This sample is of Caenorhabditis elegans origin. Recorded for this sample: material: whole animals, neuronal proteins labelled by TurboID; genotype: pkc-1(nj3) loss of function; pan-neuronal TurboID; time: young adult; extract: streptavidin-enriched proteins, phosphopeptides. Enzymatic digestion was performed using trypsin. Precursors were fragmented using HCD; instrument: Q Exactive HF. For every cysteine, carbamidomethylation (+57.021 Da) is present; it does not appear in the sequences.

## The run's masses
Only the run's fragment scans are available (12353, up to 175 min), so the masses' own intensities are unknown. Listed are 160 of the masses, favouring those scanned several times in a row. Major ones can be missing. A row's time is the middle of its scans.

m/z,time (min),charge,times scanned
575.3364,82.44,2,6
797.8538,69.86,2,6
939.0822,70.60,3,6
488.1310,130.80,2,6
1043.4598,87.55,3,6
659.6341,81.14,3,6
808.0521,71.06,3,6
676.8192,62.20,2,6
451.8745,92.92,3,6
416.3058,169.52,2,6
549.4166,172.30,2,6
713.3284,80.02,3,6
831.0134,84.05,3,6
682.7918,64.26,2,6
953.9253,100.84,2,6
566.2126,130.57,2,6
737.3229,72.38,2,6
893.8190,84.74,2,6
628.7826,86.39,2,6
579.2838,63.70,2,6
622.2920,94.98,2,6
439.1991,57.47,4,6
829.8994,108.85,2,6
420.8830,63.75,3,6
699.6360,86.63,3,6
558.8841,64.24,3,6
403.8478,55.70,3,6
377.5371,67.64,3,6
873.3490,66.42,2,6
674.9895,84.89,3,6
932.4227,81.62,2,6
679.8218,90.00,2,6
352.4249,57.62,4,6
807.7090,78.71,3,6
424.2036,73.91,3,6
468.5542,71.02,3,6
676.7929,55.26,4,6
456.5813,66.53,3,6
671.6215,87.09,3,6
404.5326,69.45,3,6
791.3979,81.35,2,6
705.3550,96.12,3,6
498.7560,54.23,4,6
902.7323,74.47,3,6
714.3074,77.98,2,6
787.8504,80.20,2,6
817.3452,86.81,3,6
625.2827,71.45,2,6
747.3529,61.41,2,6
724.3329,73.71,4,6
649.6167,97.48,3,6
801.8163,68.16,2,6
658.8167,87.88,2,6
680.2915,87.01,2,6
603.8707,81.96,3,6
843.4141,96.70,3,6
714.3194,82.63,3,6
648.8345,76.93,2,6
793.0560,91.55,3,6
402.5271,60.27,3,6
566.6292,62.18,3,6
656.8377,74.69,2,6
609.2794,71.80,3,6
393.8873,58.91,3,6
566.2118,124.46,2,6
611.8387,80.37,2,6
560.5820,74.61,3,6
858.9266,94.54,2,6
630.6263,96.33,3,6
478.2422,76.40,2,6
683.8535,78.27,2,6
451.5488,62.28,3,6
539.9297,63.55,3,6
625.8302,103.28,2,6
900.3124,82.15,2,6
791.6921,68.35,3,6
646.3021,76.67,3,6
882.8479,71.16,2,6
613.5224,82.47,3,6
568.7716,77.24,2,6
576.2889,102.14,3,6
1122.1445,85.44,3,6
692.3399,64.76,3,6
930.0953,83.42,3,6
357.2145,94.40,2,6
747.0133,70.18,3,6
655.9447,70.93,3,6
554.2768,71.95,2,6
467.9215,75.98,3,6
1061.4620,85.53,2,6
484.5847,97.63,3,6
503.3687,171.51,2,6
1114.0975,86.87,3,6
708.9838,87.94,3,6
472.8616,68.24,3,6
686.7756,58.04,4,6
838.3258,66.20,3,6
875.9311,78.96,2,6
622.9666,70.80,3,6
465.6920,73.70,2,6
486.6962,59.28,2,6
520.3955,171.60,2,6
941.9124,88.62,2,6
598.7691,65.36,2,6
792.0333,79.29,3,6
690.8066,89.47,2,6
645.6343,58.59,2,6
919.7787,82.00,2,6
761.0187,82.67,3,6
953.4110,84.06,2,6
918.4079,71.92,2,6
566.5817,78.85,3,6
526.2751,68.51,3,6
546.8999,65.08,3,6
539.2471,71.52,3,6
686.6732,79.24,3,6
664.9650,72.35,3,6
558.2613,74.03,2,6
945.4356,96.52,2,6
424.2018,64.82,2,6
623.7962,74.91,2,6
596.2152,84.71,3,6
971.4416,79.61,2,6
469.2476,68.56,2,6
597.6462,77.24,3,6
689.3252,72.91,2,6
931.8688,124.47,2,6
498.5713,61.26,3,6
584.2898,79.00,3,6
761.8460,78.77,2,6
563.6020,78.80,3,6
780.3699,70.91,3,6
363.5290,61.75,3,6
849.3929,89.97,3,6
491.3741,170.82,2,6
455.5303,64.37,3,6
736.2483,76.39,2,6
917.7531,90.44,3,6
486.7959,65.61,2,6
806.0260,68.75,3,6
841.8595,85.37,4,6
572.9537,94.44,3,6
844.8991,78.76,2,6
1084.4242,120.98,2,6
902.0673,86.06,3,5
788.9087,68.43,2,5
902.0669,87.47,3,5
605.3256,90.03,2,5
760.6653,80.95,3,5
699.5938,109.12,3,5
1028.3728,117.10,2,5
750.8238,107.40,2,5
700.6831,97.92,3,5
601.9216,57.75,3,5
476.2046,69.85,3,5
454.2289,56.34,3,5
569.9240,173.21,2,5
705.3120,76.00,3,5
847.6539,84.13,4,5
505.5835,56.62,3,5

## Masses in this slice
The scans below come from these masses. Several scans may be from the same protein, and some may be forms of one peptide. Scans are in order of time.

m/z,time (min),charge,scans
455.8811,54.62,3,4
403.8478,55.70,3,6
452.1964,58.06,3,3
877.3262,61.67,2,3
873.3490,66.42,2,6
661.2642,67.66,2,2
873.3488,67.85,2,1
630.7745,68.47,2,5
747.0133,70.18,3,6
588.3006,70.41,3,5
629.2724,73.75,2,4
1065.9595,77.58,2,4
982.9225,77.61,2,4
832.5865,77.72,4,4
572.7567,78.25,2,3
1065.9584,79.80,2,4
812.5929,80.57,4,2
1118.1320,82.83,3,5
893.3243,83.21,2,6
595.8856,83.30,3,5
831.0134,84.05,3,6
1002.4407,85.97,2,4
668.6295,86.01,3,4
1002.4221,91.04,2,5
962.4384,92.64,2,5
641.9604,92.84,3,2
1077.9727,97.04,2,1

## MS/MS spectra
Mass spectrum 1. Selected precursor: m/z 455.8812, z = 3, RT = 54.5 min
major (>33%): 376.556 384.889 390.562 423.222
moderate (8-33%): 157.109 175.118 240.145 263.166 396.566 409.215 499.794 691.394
Annotation:
* 175.118 = y1 +R
* 263.166 = y4++ +PPR
* 157.109 = b2++ +RR
* 691.394 = y6-H3PO4
* 240.145 = b4-H3PO4++
* 423.222 = p-H3PO4+++
Proposed peptides:
1) RRPS[Phospho]PS[Phospho]PPRR (more likely than not, 75%)

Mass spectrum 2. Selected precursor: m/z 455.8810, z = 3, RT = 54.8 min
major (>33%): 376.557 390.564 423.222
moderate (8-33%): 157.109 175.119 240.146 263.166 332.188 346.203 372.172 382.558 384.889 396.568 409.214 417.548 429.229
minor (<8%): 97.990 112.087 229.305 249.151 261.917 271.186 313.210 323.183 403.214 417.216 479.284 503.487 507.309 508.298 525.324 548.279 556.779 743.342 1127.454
Annotation:
* 175.119 = y1 +R
* 525.324 = y4 +PPR
* 263.166 = y4++
* 313.210 = b2 +RR
* 157.109 = b2++
* 508.298 = y4-NH3
* 346.203 = y6-H3PO4++
* 479.284 = b4-H3PO4
* 240.146 = b4-H3PO4++
* 372.172 = b6-H3PO4++
* 423.222 = p-H3PO4+++
* 112.087 = imm(R-NH3)
Proposed peptides:
1) RRPS[Phospho]PS[Phospho]PPRR (more likely than not, 80%)

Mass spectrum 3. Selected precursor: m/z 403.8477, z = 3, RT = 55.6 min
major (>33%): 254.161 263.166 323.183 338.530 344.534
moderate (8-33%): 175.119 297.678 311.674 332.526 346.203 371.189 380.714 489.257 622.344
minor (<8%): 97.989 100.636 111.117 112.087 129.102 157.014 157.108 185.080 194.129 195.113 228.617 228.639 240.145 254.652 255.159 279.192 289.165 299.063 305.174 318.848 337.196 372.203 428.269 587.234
Annotation:
* 175.119 = y1 +R
* 428.269 = y3 +PR
* 263.166 = y4++ +P
* 254.161 = b2 +RP
* 157.108 = y1-H2O
* 254.652 = y4-NH3++
* 297.678 = y5-H3PO4++
* 346.203 = y6-H3PO4++
* 323.183 = b3-H3PO4
* 587.234 = b5-H3PO4
* 371.189 = p-H3PO4+++
* 195.113 = PP internal
* 112.087 = imm(R-NH3)
Proposed peptides:
1) RPS[Phospho]PS[Phospho]PPRR (almost certain, 99%)

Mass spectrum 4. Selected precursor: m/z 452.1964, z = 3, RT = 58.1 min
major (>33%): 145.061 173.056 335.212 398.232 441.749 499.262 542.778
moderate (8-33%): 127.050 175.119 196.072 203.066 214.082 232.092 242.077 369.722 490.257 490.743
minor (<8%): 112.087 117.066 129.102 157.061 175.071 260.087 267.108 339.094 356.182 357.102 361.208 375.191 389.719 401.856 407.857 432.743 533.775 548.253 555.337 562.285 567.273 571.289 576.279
Annotation:
* 175.119 = y1 +R
* 335.212 = y6++
* 490.743 = y9++ +SGS[Phospho]
* 548.253 = y10++ +D
* 173.056 = b2 +DG
* 260.087 = b3 +S
* 555.337 = y5-NH3
* 369.722 = y7-H3PO4++
* 398.232 = y8-H3PO4++
* 441.749 = y9-H3PO4++
* 499.262 = y10-H3PO4++
* 542.778 = y11-H3PO4++
* 571.289 = y12-H3PO4++
* 242.077 = b3-H2O
* 357.102 = b4-H2O
* 145.061 = a2
* 232.092 = a3
* 175.071 = SD-CO internal
* 203.066 = SD internal
* 112.087 = imm(R-NH3)
Proposed peptides:
1) DGSDSGS[Phospho]PGAIRR (almost certain, 99%)

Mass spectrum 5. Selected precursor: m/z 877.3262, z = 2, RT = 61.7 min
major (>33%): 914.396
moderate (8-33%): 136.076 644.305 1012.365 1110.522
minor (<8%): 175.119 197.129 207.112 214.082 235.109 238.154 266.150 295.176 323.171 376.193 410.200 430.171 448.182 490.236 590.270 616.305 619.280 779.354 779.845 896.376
Annotation:
* 175.119 = y1 +R
* 376.193 = y3 +SN
* 490.236 = y4 +N
* 619.280 = y5 +E
* 1012.365 = y8 +PS[Phospho]E
* 235.109 = b2 +YA
* 914.396 = y8-H3PO4
* 1110.522 = y10-H3PO4
* 448.182 = b5-H3PO4
* 644.305 = b7-H3PO4
* 207.112 = a2
* 197.129 = PV internal
* 136.076 = imm(Y)
Proposed peptides:
1) YASGS[Phospho]PVPS[Phospho]EENSNR (more likely than not, 75%)
2) YAS[Phospho]GSPVPS[Phospho]EENSNR (less likely, 25%)
Positional isomers that this scan does not fully resolve.

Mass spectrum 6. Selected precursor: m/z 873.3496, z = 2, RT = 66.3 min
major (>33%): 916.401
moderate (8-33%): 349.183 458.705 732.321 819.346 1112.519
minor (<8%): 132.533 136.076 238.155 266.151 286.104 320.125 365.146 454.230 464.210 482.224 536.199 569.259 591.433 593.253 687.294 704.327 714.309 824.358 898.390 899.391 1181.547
Annotation:
* 349.183 = y3 +SSR
* 464.210 = y4 +D
* 593.253 = y5 +E
* 819.346 = y7 +PE
* 916.401 = y8 +P
* 458.705 = y8++
* 1112.519 = y10 +PV
* 898.390 = y8-H2O
* 1181.547 = y11-H3PO4
* 320.125 = b3-H2O
* 536.199 = b5-H3PO4
* 732.321 = b7-H3PO4
* 824.358 = p-H3PO4++
* 136.076 = imm(Y)
Proposed peptides:
1) YSSES[Phospho]PVPPEEDSSR (highly likely, 85%)
2) YSS[Phospho]ESPVPPEEDSSR (less likely, 10%)
3) YS[Phospho]SESPVPPEEDSSR (less likely, 5%)
Positional isomers that this scan does not fully resolve.

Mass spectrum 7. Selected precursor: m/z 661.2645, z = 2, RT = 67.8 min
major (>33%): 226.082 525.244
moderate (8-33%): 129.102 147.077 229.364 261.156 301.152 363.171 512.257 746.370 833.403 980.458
Annotation:
* 261.156 = y2 +NK
* 512.257 = y4 +NH
* 746.370 = y6 +SF
* 833.403 = y7 +S
* 980.458 = y8 +F
* 129.102 = y1-H2O
* 525.244 = y9-H3PO4++
* 147.077 = a2
Proposed peptides:
1) SSS[Phospho]FSSFNHNK (more likely than not, 75%)
2) S[Phospho]SSFSSFNHNK (less likely, 10%)
3) SS[Phospho]SFSSFNHNK (less likely, 10%)
Positional isomers that this scan does not fully resolve.

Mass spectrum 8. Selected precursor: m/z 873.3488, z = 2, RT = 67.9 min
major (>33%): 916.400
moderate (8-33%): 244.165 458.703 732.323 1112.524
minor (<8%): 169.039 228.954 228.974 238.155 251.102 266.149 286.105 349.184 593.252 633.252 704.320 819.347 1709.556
The same precursor as scan 6, but 2 min later. The peaks in common include that scan's y3, y5, y7, y8, y8++ and y10.
Annotation:
* 349.184 = y3 +SSR
* 593.252 = y5 +ED
* 819.347 = y7 +PE
* 916.400 = y8 +P
* 458.703 = y8++
* 1112.524 = y10 +PV
* 251.102 = b2 +YS
* 633.252 = b6-H3PO4
* 732.323 = b7-H3PO4
Proposed peptides:
1) YSSES[Phospho]PVPPEEDSSR (highly likely, 85%)
2) YSS[Phospho]ESPVPPEEDSSR (less likely, 10%)
Positional isomers that this scan does not fully resolve.

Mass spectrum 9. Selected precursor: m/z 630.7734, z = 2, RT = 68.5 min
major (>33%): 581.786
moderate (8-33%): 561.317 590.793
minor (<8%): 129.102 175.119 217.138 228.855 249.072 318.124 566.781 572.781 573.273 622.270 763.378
Annotation:
* 175.119 = y1 +R
* 561.317 = y4 +LLC
* 763.378 = y6 +SD
* 318.124 = y2-NH3
* 581.786 = p-H3PO4++
* 622.270 = p-NH3++
Proposed peptides:
1) SSRS[Phospho]SDLLCR (less likely, 30%)
2) SS[Phospho]RSSDLLCR (less likely, 30%)
3) S[Phospho]SRSSDLLCR (less likely, 25%)
Positional isomers that this scan does not fully resolve.

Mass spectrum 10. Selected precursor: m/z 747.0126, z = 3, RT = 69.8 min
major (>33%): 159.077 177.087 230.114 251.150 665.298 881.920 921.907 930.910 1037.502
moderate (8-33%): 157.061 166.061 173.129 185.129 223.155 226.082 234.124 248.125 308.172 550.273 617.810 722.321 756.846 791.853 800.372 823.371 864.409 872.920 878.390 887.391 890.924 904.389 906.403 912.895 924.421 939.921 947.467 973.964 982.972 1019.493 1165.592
Annotation:
* 177.087 = y2 +AS
* 248.125 = y3 +A
* 251.150 = b2 +LH
* 308.172 = b3 +G
* 550.273 = b5 +NQ
* 665.298 = b6 +N[Deamidated]
* 722.321 = b7 +G
* 939.921 = b18++
* 159.077 = y2-H2O
* 230.114 = y3-H2O
* 906.403 = b9-H3PO4
* 1019.493 = b10-H3PO4
* 617.810 = b12-H3PO4++
* 756.846 = b14-H2O++
* 887.391 = b17-H2O++
* 890.924 = b18-H3PO4++
* 930.910 = b18-H2O++
* 947.467 = b19-H3PO4++
* 223.155 = a2
* 185.129 = IA internal
Proposed peptides:
1) LHGNQN[Deamidated]GT[Phospho]TLKSPTSSSSIAAS (highly likely, 90%)

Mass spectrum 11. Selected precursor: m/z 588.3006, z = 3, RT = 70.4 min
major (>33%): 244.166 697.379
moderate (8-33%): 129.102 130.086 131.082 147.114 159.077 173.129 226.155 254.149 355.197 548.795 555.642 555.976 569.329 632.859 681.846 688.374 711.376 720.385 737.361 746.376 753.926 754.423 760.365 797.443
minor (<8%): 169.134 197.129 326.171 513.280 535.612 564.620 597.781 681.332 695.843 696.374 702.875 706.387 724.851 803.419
Annotation:
* 147.114 = y1 +K
* 244.166 = y2 +P
* 569.329 = y5 +PVE
* 681.846 = y11++
* 746.376 = y12++ +E
* 535.612 = y13+++ +I
* 564.620 = y14+++ +S
* 159.077 = b2 +AS
* 597.781 = b10++
* 695.843 = b12++ +PV
* 760.365 = b13++ +E
* 129.102 = y1-H2O
* 130.086 = y1-NH3
* 226.155 = y2-H2O
* 355.197 = y3-H2O
* 632.859 = y11-H3PO4++
* 697.379 = y12-H3PO4++
* 737.361 = y12-H2O++
* 753.926 = y13-H3PO4++
* 797.443 = y14-H3PO4++
* 254.149 = b3-H2O
* 548.795 = b10-H3PO4++
* 711.376 = b13-H3PO4++
* 131.082 = a2
* 555.642 = p-H3PO4+++
* 169.134 = PV-CO internal
* 197.129 = PV internal
* 326.171 = PVE internal
* 555.976 = p-H3PO4+++ iso1
* 754.423 = y13-H3PO4++ iso1
Proposed peptides:
1) ASIESLNRRS[Phospho]PVEPK (highly likely, 90%)
2) ASIES[Phospho]LNRRSPVEPK (less likely, 5%)
Positional isomers that this scan does not fully resolve.

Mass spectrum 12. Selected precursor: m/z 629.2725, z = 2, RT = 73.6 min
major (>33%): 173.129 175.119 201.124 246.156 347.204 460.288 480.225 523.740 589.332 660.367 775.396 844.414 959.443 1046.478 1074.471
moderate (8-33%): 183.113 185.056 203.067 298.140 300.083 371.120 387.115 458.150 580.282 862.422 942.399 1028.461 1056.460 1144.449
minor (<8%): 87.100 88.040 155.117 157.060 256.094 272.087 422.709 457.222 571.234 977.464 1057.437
Annotation:
* 175.119 = y1 +R
* 246.156 = y2 +A
* 347.204 = y3 +T
* 460.288 = y4 +L
* 589.332 = y5 +E
* 660.367 = y6 +A
* 775.396 = y7 +D
* 942.399 = y8 +S[Phospho]
* 1144.449 = y10 +SD
* 201.124 = b2 +LS
* 844.414 = y8-H3PO4
* 422.709 = y8-H3PO4++
* 959.443 = y9-H3PO4
* 480.225 = y9-H3PO4++
* 1046.478 = y10-H3PO4
* 523.740 = y10-H3PO4++
* 183.113 = b2-H2O
* 298.140 = b3-H2O
* 571.234 = b6-H3PO4
* 173.129 = a2
* 580.282 = p-H3PO4++
* 185.056 = SD-H2O internal
* 203.067 = SD internal
* 88.040 = imm(D)
Proposed peptides:
1) LSDS[Phospho]DAELTAR (almost certain, 99%)

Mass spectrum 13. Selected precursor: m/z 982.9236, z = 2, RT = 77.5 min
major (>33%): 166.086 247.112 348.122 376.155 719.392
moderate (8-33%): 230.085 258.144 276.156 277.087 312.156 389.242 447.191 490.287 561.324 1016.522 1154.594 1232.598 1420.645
Annotation:
* 276.156 = y2 +EK
* 389.242 = y3 +I
* 490.287 = y4 +T
* 561.324 = y5 +A
* 719.392 = y7 +GT
* 247.112 = b2 +VM[Oxidation]
* 376.155 = b3 +E
* 447.191 = b4 +A
* 258.144 = y2-H2O
* 1016.522 = y10-H3PO4
* 1232.598 = y12-H3PO4
* 312.156 = b3-CH4SO
* 277.087 = M[Oxidation]E internal
* 348.122 = M[Oxidation]EA internal
Proposed peptides:
1) VM[Oxidation]EASTTDS[Phospho]LDGTATIEK (highly likely, 90%)
2) VM[Oxidation]EASTT[Phospho]DSLDGTATIEK (less likely, 5%)
Positional isomers that this scan does not fully resolve.

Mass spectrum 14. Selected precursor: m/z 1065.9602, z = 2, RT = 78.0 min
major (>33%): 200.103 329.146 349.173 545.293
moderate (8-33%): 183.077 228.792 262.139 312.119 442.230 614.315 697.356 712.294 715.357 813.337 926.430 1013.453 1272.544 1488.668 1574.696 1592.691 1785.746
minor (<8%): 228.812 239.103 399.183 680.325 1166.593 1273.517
Annotation:
* 262.139 = y2 +DK
* 349.173 = y3 +S
* 545.293 = y5 +PV
* 712.294 = y6 +S[Phospho]
* 813.337 = y7 +T
* 926.430 = y8 +I
* 1013.453 = y9 +S
* 200.103 = b2 +AQ
* 329.146 = b3 +E
* 442.230 = b4 +L
* 614.315 = y6-H3PO4
* 715.357 = y7-H3PO4
* 1785.746 = y17-NH3
* 183.077 = b2-NH3
* 312.119 = b3-NH3
* 1488.668 = b15-H3PO4
Proposed peptides:
1) AQELSDESGSNSITS[Phospho]PVSDK (almost certain, 99%)

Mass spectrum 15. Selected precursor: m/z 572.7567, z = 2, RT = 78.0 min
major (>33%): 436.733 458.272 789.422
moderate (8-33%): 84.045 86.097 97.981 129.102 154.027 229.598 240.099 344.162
Annotation:
* 458.272 = y4
* 789.422 = y7 +PSF
* 436.733 = y8-H3PO4++
Proposed peptides:
1) SST[Phospho]PSFPVSR (more likely than not, 80%)
2) S[Phospho]STPSFPVSR (less likely, 5%)
Positional isomers that this scan does not fully resolve.

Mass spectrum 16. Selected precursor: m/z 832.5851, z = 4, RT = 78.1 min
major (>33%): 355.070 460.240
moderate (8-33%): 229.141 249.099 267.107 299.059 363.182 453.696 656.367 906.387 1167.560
Annotation:
* 363.182 = y3 +SEK
* 460.240 = y4 +P
* 656.367 = y6 +PV
* 267.107 = b2 +EH
* 249.099 = b2-H2O
Proposed peptides:
1) EHFEPEDDHSHVVGSQEYS[Phospho]ASGS[Phospho]PVPSEK (less likely, 10%)
2) EHFEPEDDHSHVVGSQEYSAS[Phospho]GS[Phospho]PVPSEK (less likely, 10%)
3) EHFEPEDDHS[Phospho]HVVGSQEYSASGS[Phospho]PVPSEK (less likely, 10%)
4) EHFEPEDDHSHVVGS[Phospho]QEYSASGS[Phospho]PVPSEK (less likely, 10%)
Positional isomers that this scan does not fully resolve.

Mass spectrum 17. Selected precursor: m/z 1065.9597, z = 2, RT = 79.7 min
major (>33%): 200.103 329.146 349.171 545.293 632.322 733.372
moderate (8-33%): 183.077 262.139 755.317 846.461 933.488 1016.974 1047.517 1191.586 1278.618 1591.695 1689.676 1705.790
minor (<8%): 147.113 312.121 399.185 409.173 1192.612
The same precursor as scan 14, but 2 min later. A modification may sit on another residue here, which would move the fragments between the two sites. Recurring here: scan 14's b2, b3, y2, y3 and y5.
Annotation:
* 147.113 = y1 +K
* 262.139 = y2 +D
* 349.171 = y3 +S
* 545.293 = y5 +PV
* 632.322 = y6 +S
* 733.372 = y7 +T
* 846.461 = y8 +I
* 933.488 = y9 +S
* 1191.586 = y12 +GSN
* 1278.618 = y13 +S
* 1689.676 = y16 +S[Phospho]DE
* 200.103 = b2 +AQ
* 329.146 = b3 +E
* 1591.695 = y16-H3PO4
* 183.077 = b2-NH3
* 312.121 = b3-NH3
* 755.317 = b7-H3PO4
* 1016.974 = p-H3PO4++
* 399.185 = PVSD internal
Proposed peptides:
1) AQELS[Phospho]DESGSNSITSPVSDK (almost certain, 98%)

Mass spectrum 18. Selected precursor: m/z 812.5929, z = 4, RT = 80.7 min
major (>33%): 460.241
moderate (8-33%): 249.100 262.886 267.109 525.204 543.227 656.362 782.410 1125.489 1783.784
Annotation:
* 460.241 = y4
* 656.362 = y6 +PV
* 1125.489 = y11
* 267.109 = b2 +EH
* 543.227 = b4 +FE
* 782.410 = y8-H3PO4
* 249.100 = b2-H2O
Proposed peptides:
1) EHFEPEDDHSHVVGSQEYSASGS[Phospho]PVPSEK (about even, 55%)

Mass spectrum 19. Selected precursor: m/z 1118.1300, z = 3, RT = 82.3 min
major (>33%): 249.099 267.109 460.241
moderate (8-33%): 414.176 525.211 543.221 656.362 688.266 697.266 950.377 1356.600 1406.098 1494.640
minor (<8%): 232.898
Annotation:
* 460.241 = y4
* 656.362 = y6 +PV
* 267.109 = b2 +EH
* 414.176 = b3 +F
* 543.221 = b4 +E
* 697.266 = b11++
* 1356.600 = y25-H3PO4++
* 249.099 = b2-H2O
* 525.211 = b4-H2O
* 688.266 = b11-H2O++
Proposed peptides:
1) EHFEPEDDQEHVVESQEYSASGS[Phospho]PVPSEK (less likely, 35%)
2) EHFEPEDDQEHVVESQEYSAS[Phospho]GSPVPSEK (less likely, 10%)
3) EHFEPEDDQEHVVESQEYS[Phospho]ASGSPVPSEK (less likely, 10%)
Positional isomers that this scan does not fully resolve.

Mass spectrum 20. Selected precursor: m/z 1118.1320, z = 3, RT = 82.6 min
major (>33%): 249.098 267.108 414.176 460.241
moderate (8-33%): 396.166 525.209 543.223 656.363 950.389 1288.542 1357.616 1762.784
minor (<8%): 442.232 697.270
Annotation:
* 460.241 = y4
* 656.363 = y6 +PV
* 1288.542 = y12
* 267.108 = b2 +EH
* 414.176 = b3 +F
* 543.223 = b4 +E
* 697.270 = b11++
* 442.232 = y4-H2O
* 950.389 = y9-NH3
* 1762.784 = y17-H3PO4
* 249.098 = b2-H2O
* 396.166 = b3-H2O
* 525.209 = b4-H2O
Proposed peptides:
1) EHFEPEDDQEHVVESQEYSASGS[Phospho]PVPSEK (about even, 55%)
2) EHFEPEDDQEHVVESQEYSAS[Phospho]GSPVPSEK (less likely, 15%)
3) EHFEPEDDQEHVVESQEYS[Phospho]ASGSPVPSEK (less likely, 15%)
4) EHFEPEDDQEHVVESQEY[Phospho]SASGSPVPSEK (less likely, 5%)
Positional isomers that this scan does not fully resolve.

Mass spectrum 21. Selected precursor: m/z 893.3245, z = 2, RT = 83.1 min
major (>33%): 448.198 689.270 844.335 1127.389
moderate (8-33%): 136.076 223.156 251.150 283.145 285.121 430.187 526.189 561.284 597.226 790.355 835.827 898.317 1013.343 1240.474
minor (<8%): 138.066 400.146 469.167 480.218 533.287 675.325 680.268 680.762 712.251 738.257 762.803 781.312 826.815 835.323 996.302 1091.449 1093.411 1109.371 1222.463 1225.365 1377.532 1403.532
Annotation:
* 285.121 = y2 +HE
* 400.146 = y3 +D
* 996.302 = y9
* 1225.365 = y11 +ND
* 738.257 = y13++ +HI
* 448.198 = b3 +YFH
* 561.284 = b4 +I
* 675.325 = b5 +N
* 790.355 = b6 +D
* 1091.449 = b9 +GED
* 469.167 = y4-H3PO4
* 526.189 = y5-H3PO4
* 597.226 = y6-H3PO4
* 712.251 = y7-H3PO4
* 898.317 = y9-H3PO4
* 1013.343 = y10-H3PO4
* 1127.389 = y11-H3PO4
* 1240.474 = y12-H3PO4
* 1377.532 = y13-H3PO4
* 689.270 = y13-H3PO4++
* 762.803 = y14-H3PO4++
* 430.187 = b3-H2O
* 283.145 = a2
* 533.287 = a4
* 844.335 = p-H3PO4++
* 223.156 = HI-CO internal
* 251.150 = HI internal
* 480.218 = HIND internal
* 136.076 = imm(Y)
Proposed peptides:
1) YFHINDGEDAGS[Phospho]DHE (almost certain, 99%)

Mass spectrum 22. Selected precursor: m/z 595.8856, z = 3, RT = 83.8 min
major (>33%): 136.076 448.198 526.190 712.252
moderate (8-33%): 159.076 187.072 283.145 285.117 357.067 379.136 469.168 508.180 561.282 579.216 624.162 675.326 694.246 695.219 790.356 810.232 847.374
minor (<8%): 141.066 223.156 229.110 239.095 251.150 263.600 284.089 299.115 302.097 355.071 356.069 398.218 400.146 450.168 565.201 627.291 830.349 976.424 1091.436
Same neutral mass as scan 21, in a different charge state. Shared peaks include that scan's b3, b4, b5, b6, b9, y2 and y3.
Annotation:
* 285.117 = y2 +HE
* 400.146 = y3 +D
* 624.162 = y5 +GS[Phospho]
* 810.232 = y7 +DA
* 448.198 = b3 +YFH
* 561.282 = b4 +I
* 675.326 = b5 +N
* 790.356 = b6 +D
* 847.374 = b7 +G
* 976.424 = b8 +E
* 1091.436 = b9 +D
* 469.168 = y4-H3PO4
* 526.190 = y5-H3PO4
* 263.600 = y5-H3PO4++
* 299.115 = y6-H3PO4++
* 712.252 = y7-H3PO4
* 830.349 = b7-NH3
* 283.145 = a2
* 159.076 = GE-CO internal
* 187.072 = GE internal
* 223.156 = HI-CO internal
* 251.150 = HI internal
* 284.089 = DGE-H2O internal
* 302.097 = DGE internal
* 398.218 = FHI internal
* 136.076 = imm(Y)
Proposed peptides:
1) YFHINDGEDAGS[Phospho]DHE (almost certain, 99%)

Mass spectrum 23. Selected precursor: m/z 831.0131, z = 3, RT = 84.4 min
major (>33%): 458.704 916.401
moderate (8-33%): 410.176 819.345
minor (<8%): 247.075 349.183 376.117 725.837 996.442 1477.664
Compared with scan 6, this peptide measures about 745.33 Da heavier. The peaks in common include that scan's y3, y7, y8 and y8++.
Annotation:
* 349.183 = y3 +SSR
* 819.345 = y7
* 410.176 = y7++
* 916.401 = y8 +P
* 458.704 = y8++
* 247.075 = b2 +MD
* 376.117 = b3 +E
* 996.442 = b8
* 1477.664 = b13-H3PO4
Proposed peptides:
1) MDELEKYSSES[Phospho]PVPPEEDSSR (more likely than not, 70%)
2) MDELEKYSS[Phospho]ESPVPPEEDSSR (less likely, 15%)
Positional isomers that this scan does not fully resolve.

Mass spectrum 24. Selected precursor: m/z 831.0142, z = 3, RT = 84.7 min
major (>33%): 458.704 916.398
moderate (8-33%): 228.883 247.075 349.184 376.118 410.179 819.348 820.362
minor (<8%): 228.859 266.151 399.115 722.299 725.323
Compared with scan 6, the neutral mass is about 745.34 Da heavier. Shared peaks include scan 6's y3, y7, y8 and y8++.
Annotation:
* 349.184 = y3 +SSR
* 722.299 = y6 +EED
* 819.348 = y7 +P
* 410.179 = y7++
* 916.398 = y8 +P
* 458.704 = y8++
* 247.075 = b2 +MD
* 376.118 = b3 +E
Proposed peptides:
1) MDELEKYSSES[Phospho]PVPPEEDSSR (about even, 60%)
2) MDELEKYSS[Phospho]ESPVPPEEDSSR (less likely, 10%)
3) MDELEKYS[Phospho]SESPVPPEEDSSR (less likely, 10%)
Positional isomers that this scan does not fully resolve.

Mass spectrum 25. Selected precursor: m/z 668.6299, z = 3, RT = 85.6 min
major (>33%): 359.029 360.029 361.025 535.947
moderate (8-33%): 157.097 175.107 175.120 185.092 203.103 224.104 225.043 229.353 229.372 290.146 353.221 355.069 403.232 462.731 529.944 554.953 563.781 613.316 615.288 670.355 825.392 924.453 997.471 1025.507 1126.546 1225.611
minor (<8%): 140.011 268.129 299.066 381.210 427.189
Annotation:
* 175.120 = y1 +R
* 290.146 = y2 +D
* 403.232 = y3 +L
* 203.103 = b2 +TT
* 825.392 = y7-H3PO4
* 924.453 = y8-H3PO4
* 462.731 = y8-H3PO4++
* 1025.507 = y9-H3PO4
* 1126.546 = y10-H3PO4
* 563.781 = y10-H3PO4++
* 1225.611 = y11-H3PO4
* 613.316 = y11-H3PO4++
* 185.092 = b2-H2O
* 175.107 = a2
Proposed peptides:
1) TTS[Phospho]PTIVTTVS[Phospho]SEHLDR (less likely, 35%)
2) TTS[Phospho]PTIVTTVSS[Phospho]EHLDR (less likely, 25%)
3) TTSPT[Phospho]IVTTVS[Phospho]SEHLDR (less likely, 15%)
4) TTSPT[Phospho]IVTTVSS[Phospho]EHLDR (less likely, 10%)
Positional isomers that this scan does not fully resolve.

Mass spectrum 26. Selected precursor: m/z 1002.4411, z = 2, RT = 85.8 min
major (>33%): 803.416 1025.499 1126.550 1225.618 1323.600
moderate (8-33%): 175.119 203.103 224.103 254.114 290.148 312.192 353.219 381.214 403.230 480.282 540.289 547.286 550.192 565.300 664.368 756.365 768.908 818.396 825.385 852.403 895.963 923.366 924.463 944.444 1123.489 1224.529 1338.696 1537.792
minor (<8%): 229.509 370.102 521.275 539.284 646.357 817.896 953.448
Annotation:
* 175.119 = y1 +R
* 290.148 = y2 +D
* 403.230 = y3 +L
* 540.289 = y4 +H
* 756.365 = y6 +SE
* 923.366 = y7 +S[Phospho]
* 1123.489 = y9 +TV
* 1224.529 = y10 +T
* 1323.600 = y11 +V
* 817.896 = y14++ +PTI
* 203.103 = b2 +TT
* 370.102 = b3 +S[Phospho]
* 825.385 = y7-H3PO4
* 924.463 = y8-H3PO4
* 1025.499 = y9-H3PO4
* 1126.550 = y10-H3PO4
* 1225.618 = y11-H3PO4
* 1338.696 = y12-H3PO4
* 768.908 = y14-H3PO4++
* 852.403 = y15-H3PO4++
* 550.192 = b5-H2O
* 953.448 = p-H3PO4++
* 312.192 = PTI internal
* 818.396 = y14++ iso1
Proposed peptides:
1) TTS[Phospho]PTIVTTVS[Phospho]SEHLDR (highly likely, 95%)

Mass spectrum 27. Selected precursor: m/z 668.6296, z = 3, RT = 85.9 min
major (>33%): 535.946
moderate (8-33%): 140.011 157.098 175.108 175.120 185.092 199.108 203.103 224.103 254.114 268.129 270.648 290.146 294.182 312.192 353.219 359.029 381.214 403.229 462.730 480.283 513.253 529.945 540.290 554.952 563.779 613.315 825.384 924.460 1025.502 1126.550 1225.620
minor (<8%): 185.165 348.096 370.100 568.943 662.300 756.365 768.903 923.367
Same neutral mass as scan 26, at another charge and at about the same time. Recurring here: scan 26's b2, b3, y1, y2, y3, y4, y6 and y7.
Annotation:
* 175.120 = y1 +R
* 290.146 = y2 +D
* 403.229 = y3 +L
* 540.290 = y4 +H
* 270.648 = y4++
* 756.365 = y6 +SE
* 923.367 = y7 +S[Phospho]
* 662.300 = y11++
* 203.103 = b2 +TT
* 370.100 = b3 +S[Phospho]
* 825.384 = y7-H3PO4
* 924.460 = y8-H3PO4
* 462.730 = y8-H3PO4++
* 1025.502 = y9-H3PO4
* 513.253 = y9-H3PO4++
* 1126.550 = y10-H3PO4
* 563.779 = y10-H3PO4++
* 1225.620 = y11-H3PO4
* 613.315 = y11-H3PO4++
* 768.903 = y14-H3PO4++
* 185.092 = b2-H2O
* 175.108 = a2
* 199.108 = PT internal
* 294.182 = PTI-H2O internal
* 312.192 = PTI internal
Proposed peptides:
1) TTS[Phospho]PTIVTTVS[Phospho]SEHLDR (more likely than not, 75%)
2) TT[Phospho]SPTIVTTVS[Phospho]SEHLDR (less likely, 10%)
3) T[Phospho]TSPTIVTTVS[Phospho]SEHLDR (less likely, 10%)
Positional isomers that this scan does not fully resolve.

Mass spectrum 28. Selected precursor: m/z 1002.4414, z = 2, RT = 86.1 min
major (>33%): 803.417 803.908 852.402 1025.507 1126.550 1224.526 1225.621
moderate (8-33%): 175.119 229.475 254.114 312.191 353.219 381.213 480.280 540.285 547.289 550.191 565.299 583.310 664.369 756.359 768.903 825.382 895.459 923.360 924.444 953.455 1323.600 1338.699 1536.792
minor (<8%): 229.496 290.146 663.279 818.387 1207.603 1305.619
Same precursor as scan 26 and at about the same time. Shared peaks include that scan's y1, y2, y4, y6, y7, y10 and y11.
Annotation:
* 175.119 = y1 +R
* 290.146 = y2 +D
* 540.285 = y4 +HL
* 756.359 = y6 +SE
* 923.360 = y7 +S[Phospho]
* 1224.526 = y10 +TTV
* 1323.600 = y11 +V
* 825.382 = y7-H3PO4
* 924.444 = y8-H3PO4
* 1025.507 = y9-H3PO4
* 1126.550 = y10-H3PO4
* 1225.621 = y11-H3PO4
* 1338.699 = y12-H3PO4
* 1536.792 = y14-H3PO4
* 768.903 = y14-H3PO4++
* 852.402 = y15-H3PO4++
* 550.191 = b5-H2O
* 583.310 = b6-H3PO4
* 663.279 = b6-H2O
* 953.455 = p-H3PO4++
* 312.191 = PTI internal
Proposed peptides:
1) TTS[Phospho]PTIVTTVS[Phospho]SEHLDR (highly likely, 85%)
2) TTS[Phospho]PTIVTTVSS[Phospho]EHLDR (less likely, 10%)
Positional isomers that this scan does not fully resolve.

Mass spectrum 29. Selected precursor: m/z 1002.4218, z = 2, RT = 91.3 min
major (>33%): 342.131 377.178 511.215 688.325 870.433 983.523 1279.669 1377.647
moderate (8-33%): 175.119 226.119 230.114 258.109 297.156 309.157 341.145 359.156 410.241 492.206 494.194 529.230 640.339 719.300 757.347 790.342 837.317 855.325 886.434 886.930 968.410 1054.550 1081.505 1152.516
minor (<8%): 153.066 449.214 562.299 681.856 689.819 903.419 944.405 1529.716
Annotation:
* 175.119 = y1 +R
* 377.178 = y3 +SD
* 492.206 = y4 +D
* 688.325 = y6 +PV
* 855.325 = y7 +S[Phospho]
* 968.410 = y8 +L
* 1377.647 = y12
* 258.109 = b2 +QE
* 359.156 = b3 +T
* 757.347 = y7-H3PO4
* 837.317 = y7-H2O
* 870.433 = y8-H3PO4
* 983.523 = y9-H3PO4
* 1054.550 = y10-H3PO4
* 1279.669 = y12-H3PO4
* 640.339 = y12-H3PO4++
* 341.145 = b3-H2O
* 342.131 = b3-NH3
* 529.230 = b5-H3PO4
* 230.114 = a2
* 226.119 = PQ internal
* 297.156 = PQA internal
* 410.241 = PQAI internal
Proposed peptides:
1) QETST[Phospho]PQAILS[Phospho]PVDSDR (about even, 50%)
2) QETS[Phospho]TPQAILS[Phospho]PVDSDR (about even, 45%)
Positional isomers that this scan does not fully resolve.

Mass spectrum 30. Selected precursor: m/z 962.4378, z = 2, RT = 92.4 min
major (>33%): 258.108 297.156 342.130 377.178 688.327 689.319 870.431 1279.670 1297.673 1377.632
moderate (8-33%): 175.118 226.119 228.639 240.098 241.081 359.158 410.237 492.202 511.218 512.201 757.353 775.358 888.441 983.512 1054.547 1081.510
Annotation:
* 175.118 = y1 +R
* 377.178 = y3 +SD
* 492.202 = y4 +D
* 688.327 = y6 +PV
* 1081.510 = y9 +ILS[Phospho]
* 1377.632 = y12 +PQA
* 689.319 = y12++
* 258.108 = b2 +QE
* 359.158 = b3 +T
* 757.353 = y7-H3PO4
* 870.431 = y8-H3PO4
* 983.512 = y9-H3PO4
* 1054.547 = y10-H3PO4
* 1279.670 = y12-H3PO4
* 240.098 = b2-H2O
* 241.081 = b2-NH3
* 342.130 = b3-NH3
* 226.119 = PQ internal
* 297.156 = PQA internal
* 410.237 = PQAI internal
Proposed peptides:
1) QETSTPQAILS[Phospho]PVDSDR (almost certain, 99%)

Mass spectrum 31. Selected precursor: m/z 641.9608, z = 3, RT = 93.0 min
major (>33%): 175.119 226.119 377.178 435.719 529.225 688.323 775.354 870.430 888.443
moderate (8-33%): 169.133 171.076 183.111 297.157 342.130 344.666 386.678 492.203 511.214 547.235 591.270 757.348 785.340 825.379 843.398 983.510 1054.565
Same neutral mass as scan 30, in a different charge state. Shared peaks include that scan's y1, y3, y4 and y6.
Annotation:
* 175.119 = y1 +R
* 377.178 = y3 +SD
* 492.203 = y4 +D
* 591.270 = y5 +V
* 688.323 = y6 +P
* 344.666 = y6++
* 547.235 = b5
* 843.398 = b8 +PQA
* 757.348 = y7-H3PO4
* 870.430 = y8-H3PO4
* 435.719 = y8-H3PO4++
* 983.510 = y9-H3PO4
* 1054.565 = y10-H3PO4
* 342.130 = b3-NH3
* 529.225 = b5-H2O
* 825.379 = b8-H2O
* 226.119 = PQ internal
* 297.157 = PQA internal
Proposed peptides:
1) QETSTPQAILS[Phospho]PVDSDR (almost certain, 98%)

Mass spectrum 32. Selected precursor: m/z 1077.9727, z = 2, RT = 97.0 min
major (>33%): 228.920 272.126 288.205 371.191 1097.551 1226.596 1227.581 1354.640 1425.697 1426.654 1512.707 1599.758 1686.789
Annotation:
* 288.205 = y2 +LR
* 1097.551 = y9
* 1226.596 = y10 +E
* 1354.640 = y11 +Q
* 1425.697 = y12 +A
* 1512.707 = y13 +S
* 1599.758 = y14 +S
* 1686.789 = y15 +S
* 272.126 = b3-H3PO4
* 371.191 = b4-H3PO4
Proposed peptides:
1) TT[Phospho]SVSSSAQESSTEIEYLR (about even, 40%)
2) TTS[Phospho]VSSSAQESSTEIEYLR (less likely, 35%)
3) T[Phospho]TSVSSSAQESSTEIEYLR (less likely, 25%)
Positional isomers that this scan does not fully resolve.

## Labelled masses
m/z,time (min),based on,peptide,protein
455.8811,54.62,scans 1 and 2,RRPS[Phospho]PS[Phospho]PPRR (uncertain),"rnp-5, if the peptide is right"
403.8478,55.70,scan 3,RPS[Phospho]PS[Phospho]PPRR,rnp-5
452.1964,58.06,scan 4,DGSDSGS[Phospho]PGAIRR,unc-104
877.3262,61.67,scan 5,YASGS[Phospho]PVPS[Phospho]EENSNR (site uncertain),unc-44
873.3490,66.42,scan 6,YSSES[Phospho]PVPPEEDSSR (site uncertain),unc-44
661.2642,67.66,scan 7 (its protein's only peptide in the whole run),SSS[Phospho]FSSFNHNK (site uncertain),GRIP domain-containing protein (A0A5E4LZM9) (rests on one peptide)
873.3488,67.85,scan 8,YSSES[Phospho]PVPPEEDSSR (site uncertain),unc-44
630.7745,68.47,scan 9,SSRS[Phospho]SDLLCR (site uncertain),unc-104
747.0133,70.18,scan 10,LHGNQN[Deamidated]GT[Phospho]TLKSPTSSSSIAAS,unc-104
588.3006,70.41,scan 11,ASIESLNRRS[Phospho]PVEPK (site uncertain),unc-44
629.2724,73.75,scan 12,LSDS[Phospho]DAELTAR,unc-44
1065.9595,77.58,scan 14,AQELSDESGSNSITS[Phospho]PVSDK,unc-104
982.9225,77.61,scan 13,VM[Oxidation]EASTTDS[Phospho]LDGTATIEK (site uncertain),unc-44
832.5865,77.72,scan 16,EHFEPEDDHSHVVGSQEYS[Phospho]ASGS[Phospho]PVPSEK (only a guess),"unc-44, if the peptide is right"
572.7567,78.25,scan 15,SST[Phospho]PSFPVSR (site uncertain),tns-1
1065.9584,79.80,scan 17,AQELS[Phospho]DESGSNSITSPVSDK,unc-104
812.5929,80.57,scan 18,EHFEPEDDHSHVVGSQEYSASGS[Phospho]PVPSEK (uncertain),"unc-44, if the peptide is right"
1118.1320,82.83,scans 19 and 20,EHFEPEDDQEHVVESQEYSASGS[Phospho]PVPSEK (site uncertain),unc-44
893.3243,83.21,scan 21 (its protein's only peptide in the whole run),YFHINDGEDAGS[Phospho]DHE,rpl-22 (rests on one peptide)
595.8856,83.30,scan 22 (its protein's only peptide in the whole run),YFHINDGEDAGS[Phospho]DHE,rpl-22 (rests on one peptide)
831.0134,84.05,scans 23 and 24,MDELEKYSSES[Phospho]PVPPEEDSSR (site uncertain),unc-44
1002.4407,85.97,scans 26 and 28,TTS[Phospho]PTIVTTVS[Phospho]SEHLDR,unc-44
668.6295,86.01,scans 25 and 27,TTS[Phospho]PTIVTTVS[Phospho]SEHLDR (site uncertain),unc-44
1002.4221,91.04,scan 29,QETST[Phospho]PQAILS[Phospho]PVDSDR (site uncertain),unc-44
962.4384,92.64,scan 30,QETSTPQAILS[Phospho]PVDSDR,unc-44
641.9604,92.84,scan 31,QETSTPQAILS[Phospho]PVDSDR,unc-44
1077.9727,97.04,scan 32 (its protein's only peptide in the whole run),TT[Phospho]SVSSSAQESSTEIEYLR (site uncertain),dnc-1 (rests on one peptide)

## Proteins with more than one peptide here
- Scans 4, 9, 10, 14 and 17: 4 peptides of Kinesin-like protein unc-104 (unc-104, P23678). These scans cover residues 1249-1261, 1378-1397, 1402-1411 and 1563-1584 of its 1584 residues.
- Scans 5, 6, 8, 11, 12, 13, 20, 23, 24, 25, 26, 27, 28, 29, 30 and 31: 9 peptides of AO13 ankyrin (unc-44, Q17343). These scans cover residues 5489-5505, 5629-5643, 5656-5684, 5760-5780, 6063-6077, 6325-6335, 6342-6358 and 6846-6863 of its 6994 residues. Scans 16, 18 and 19 may belong here too.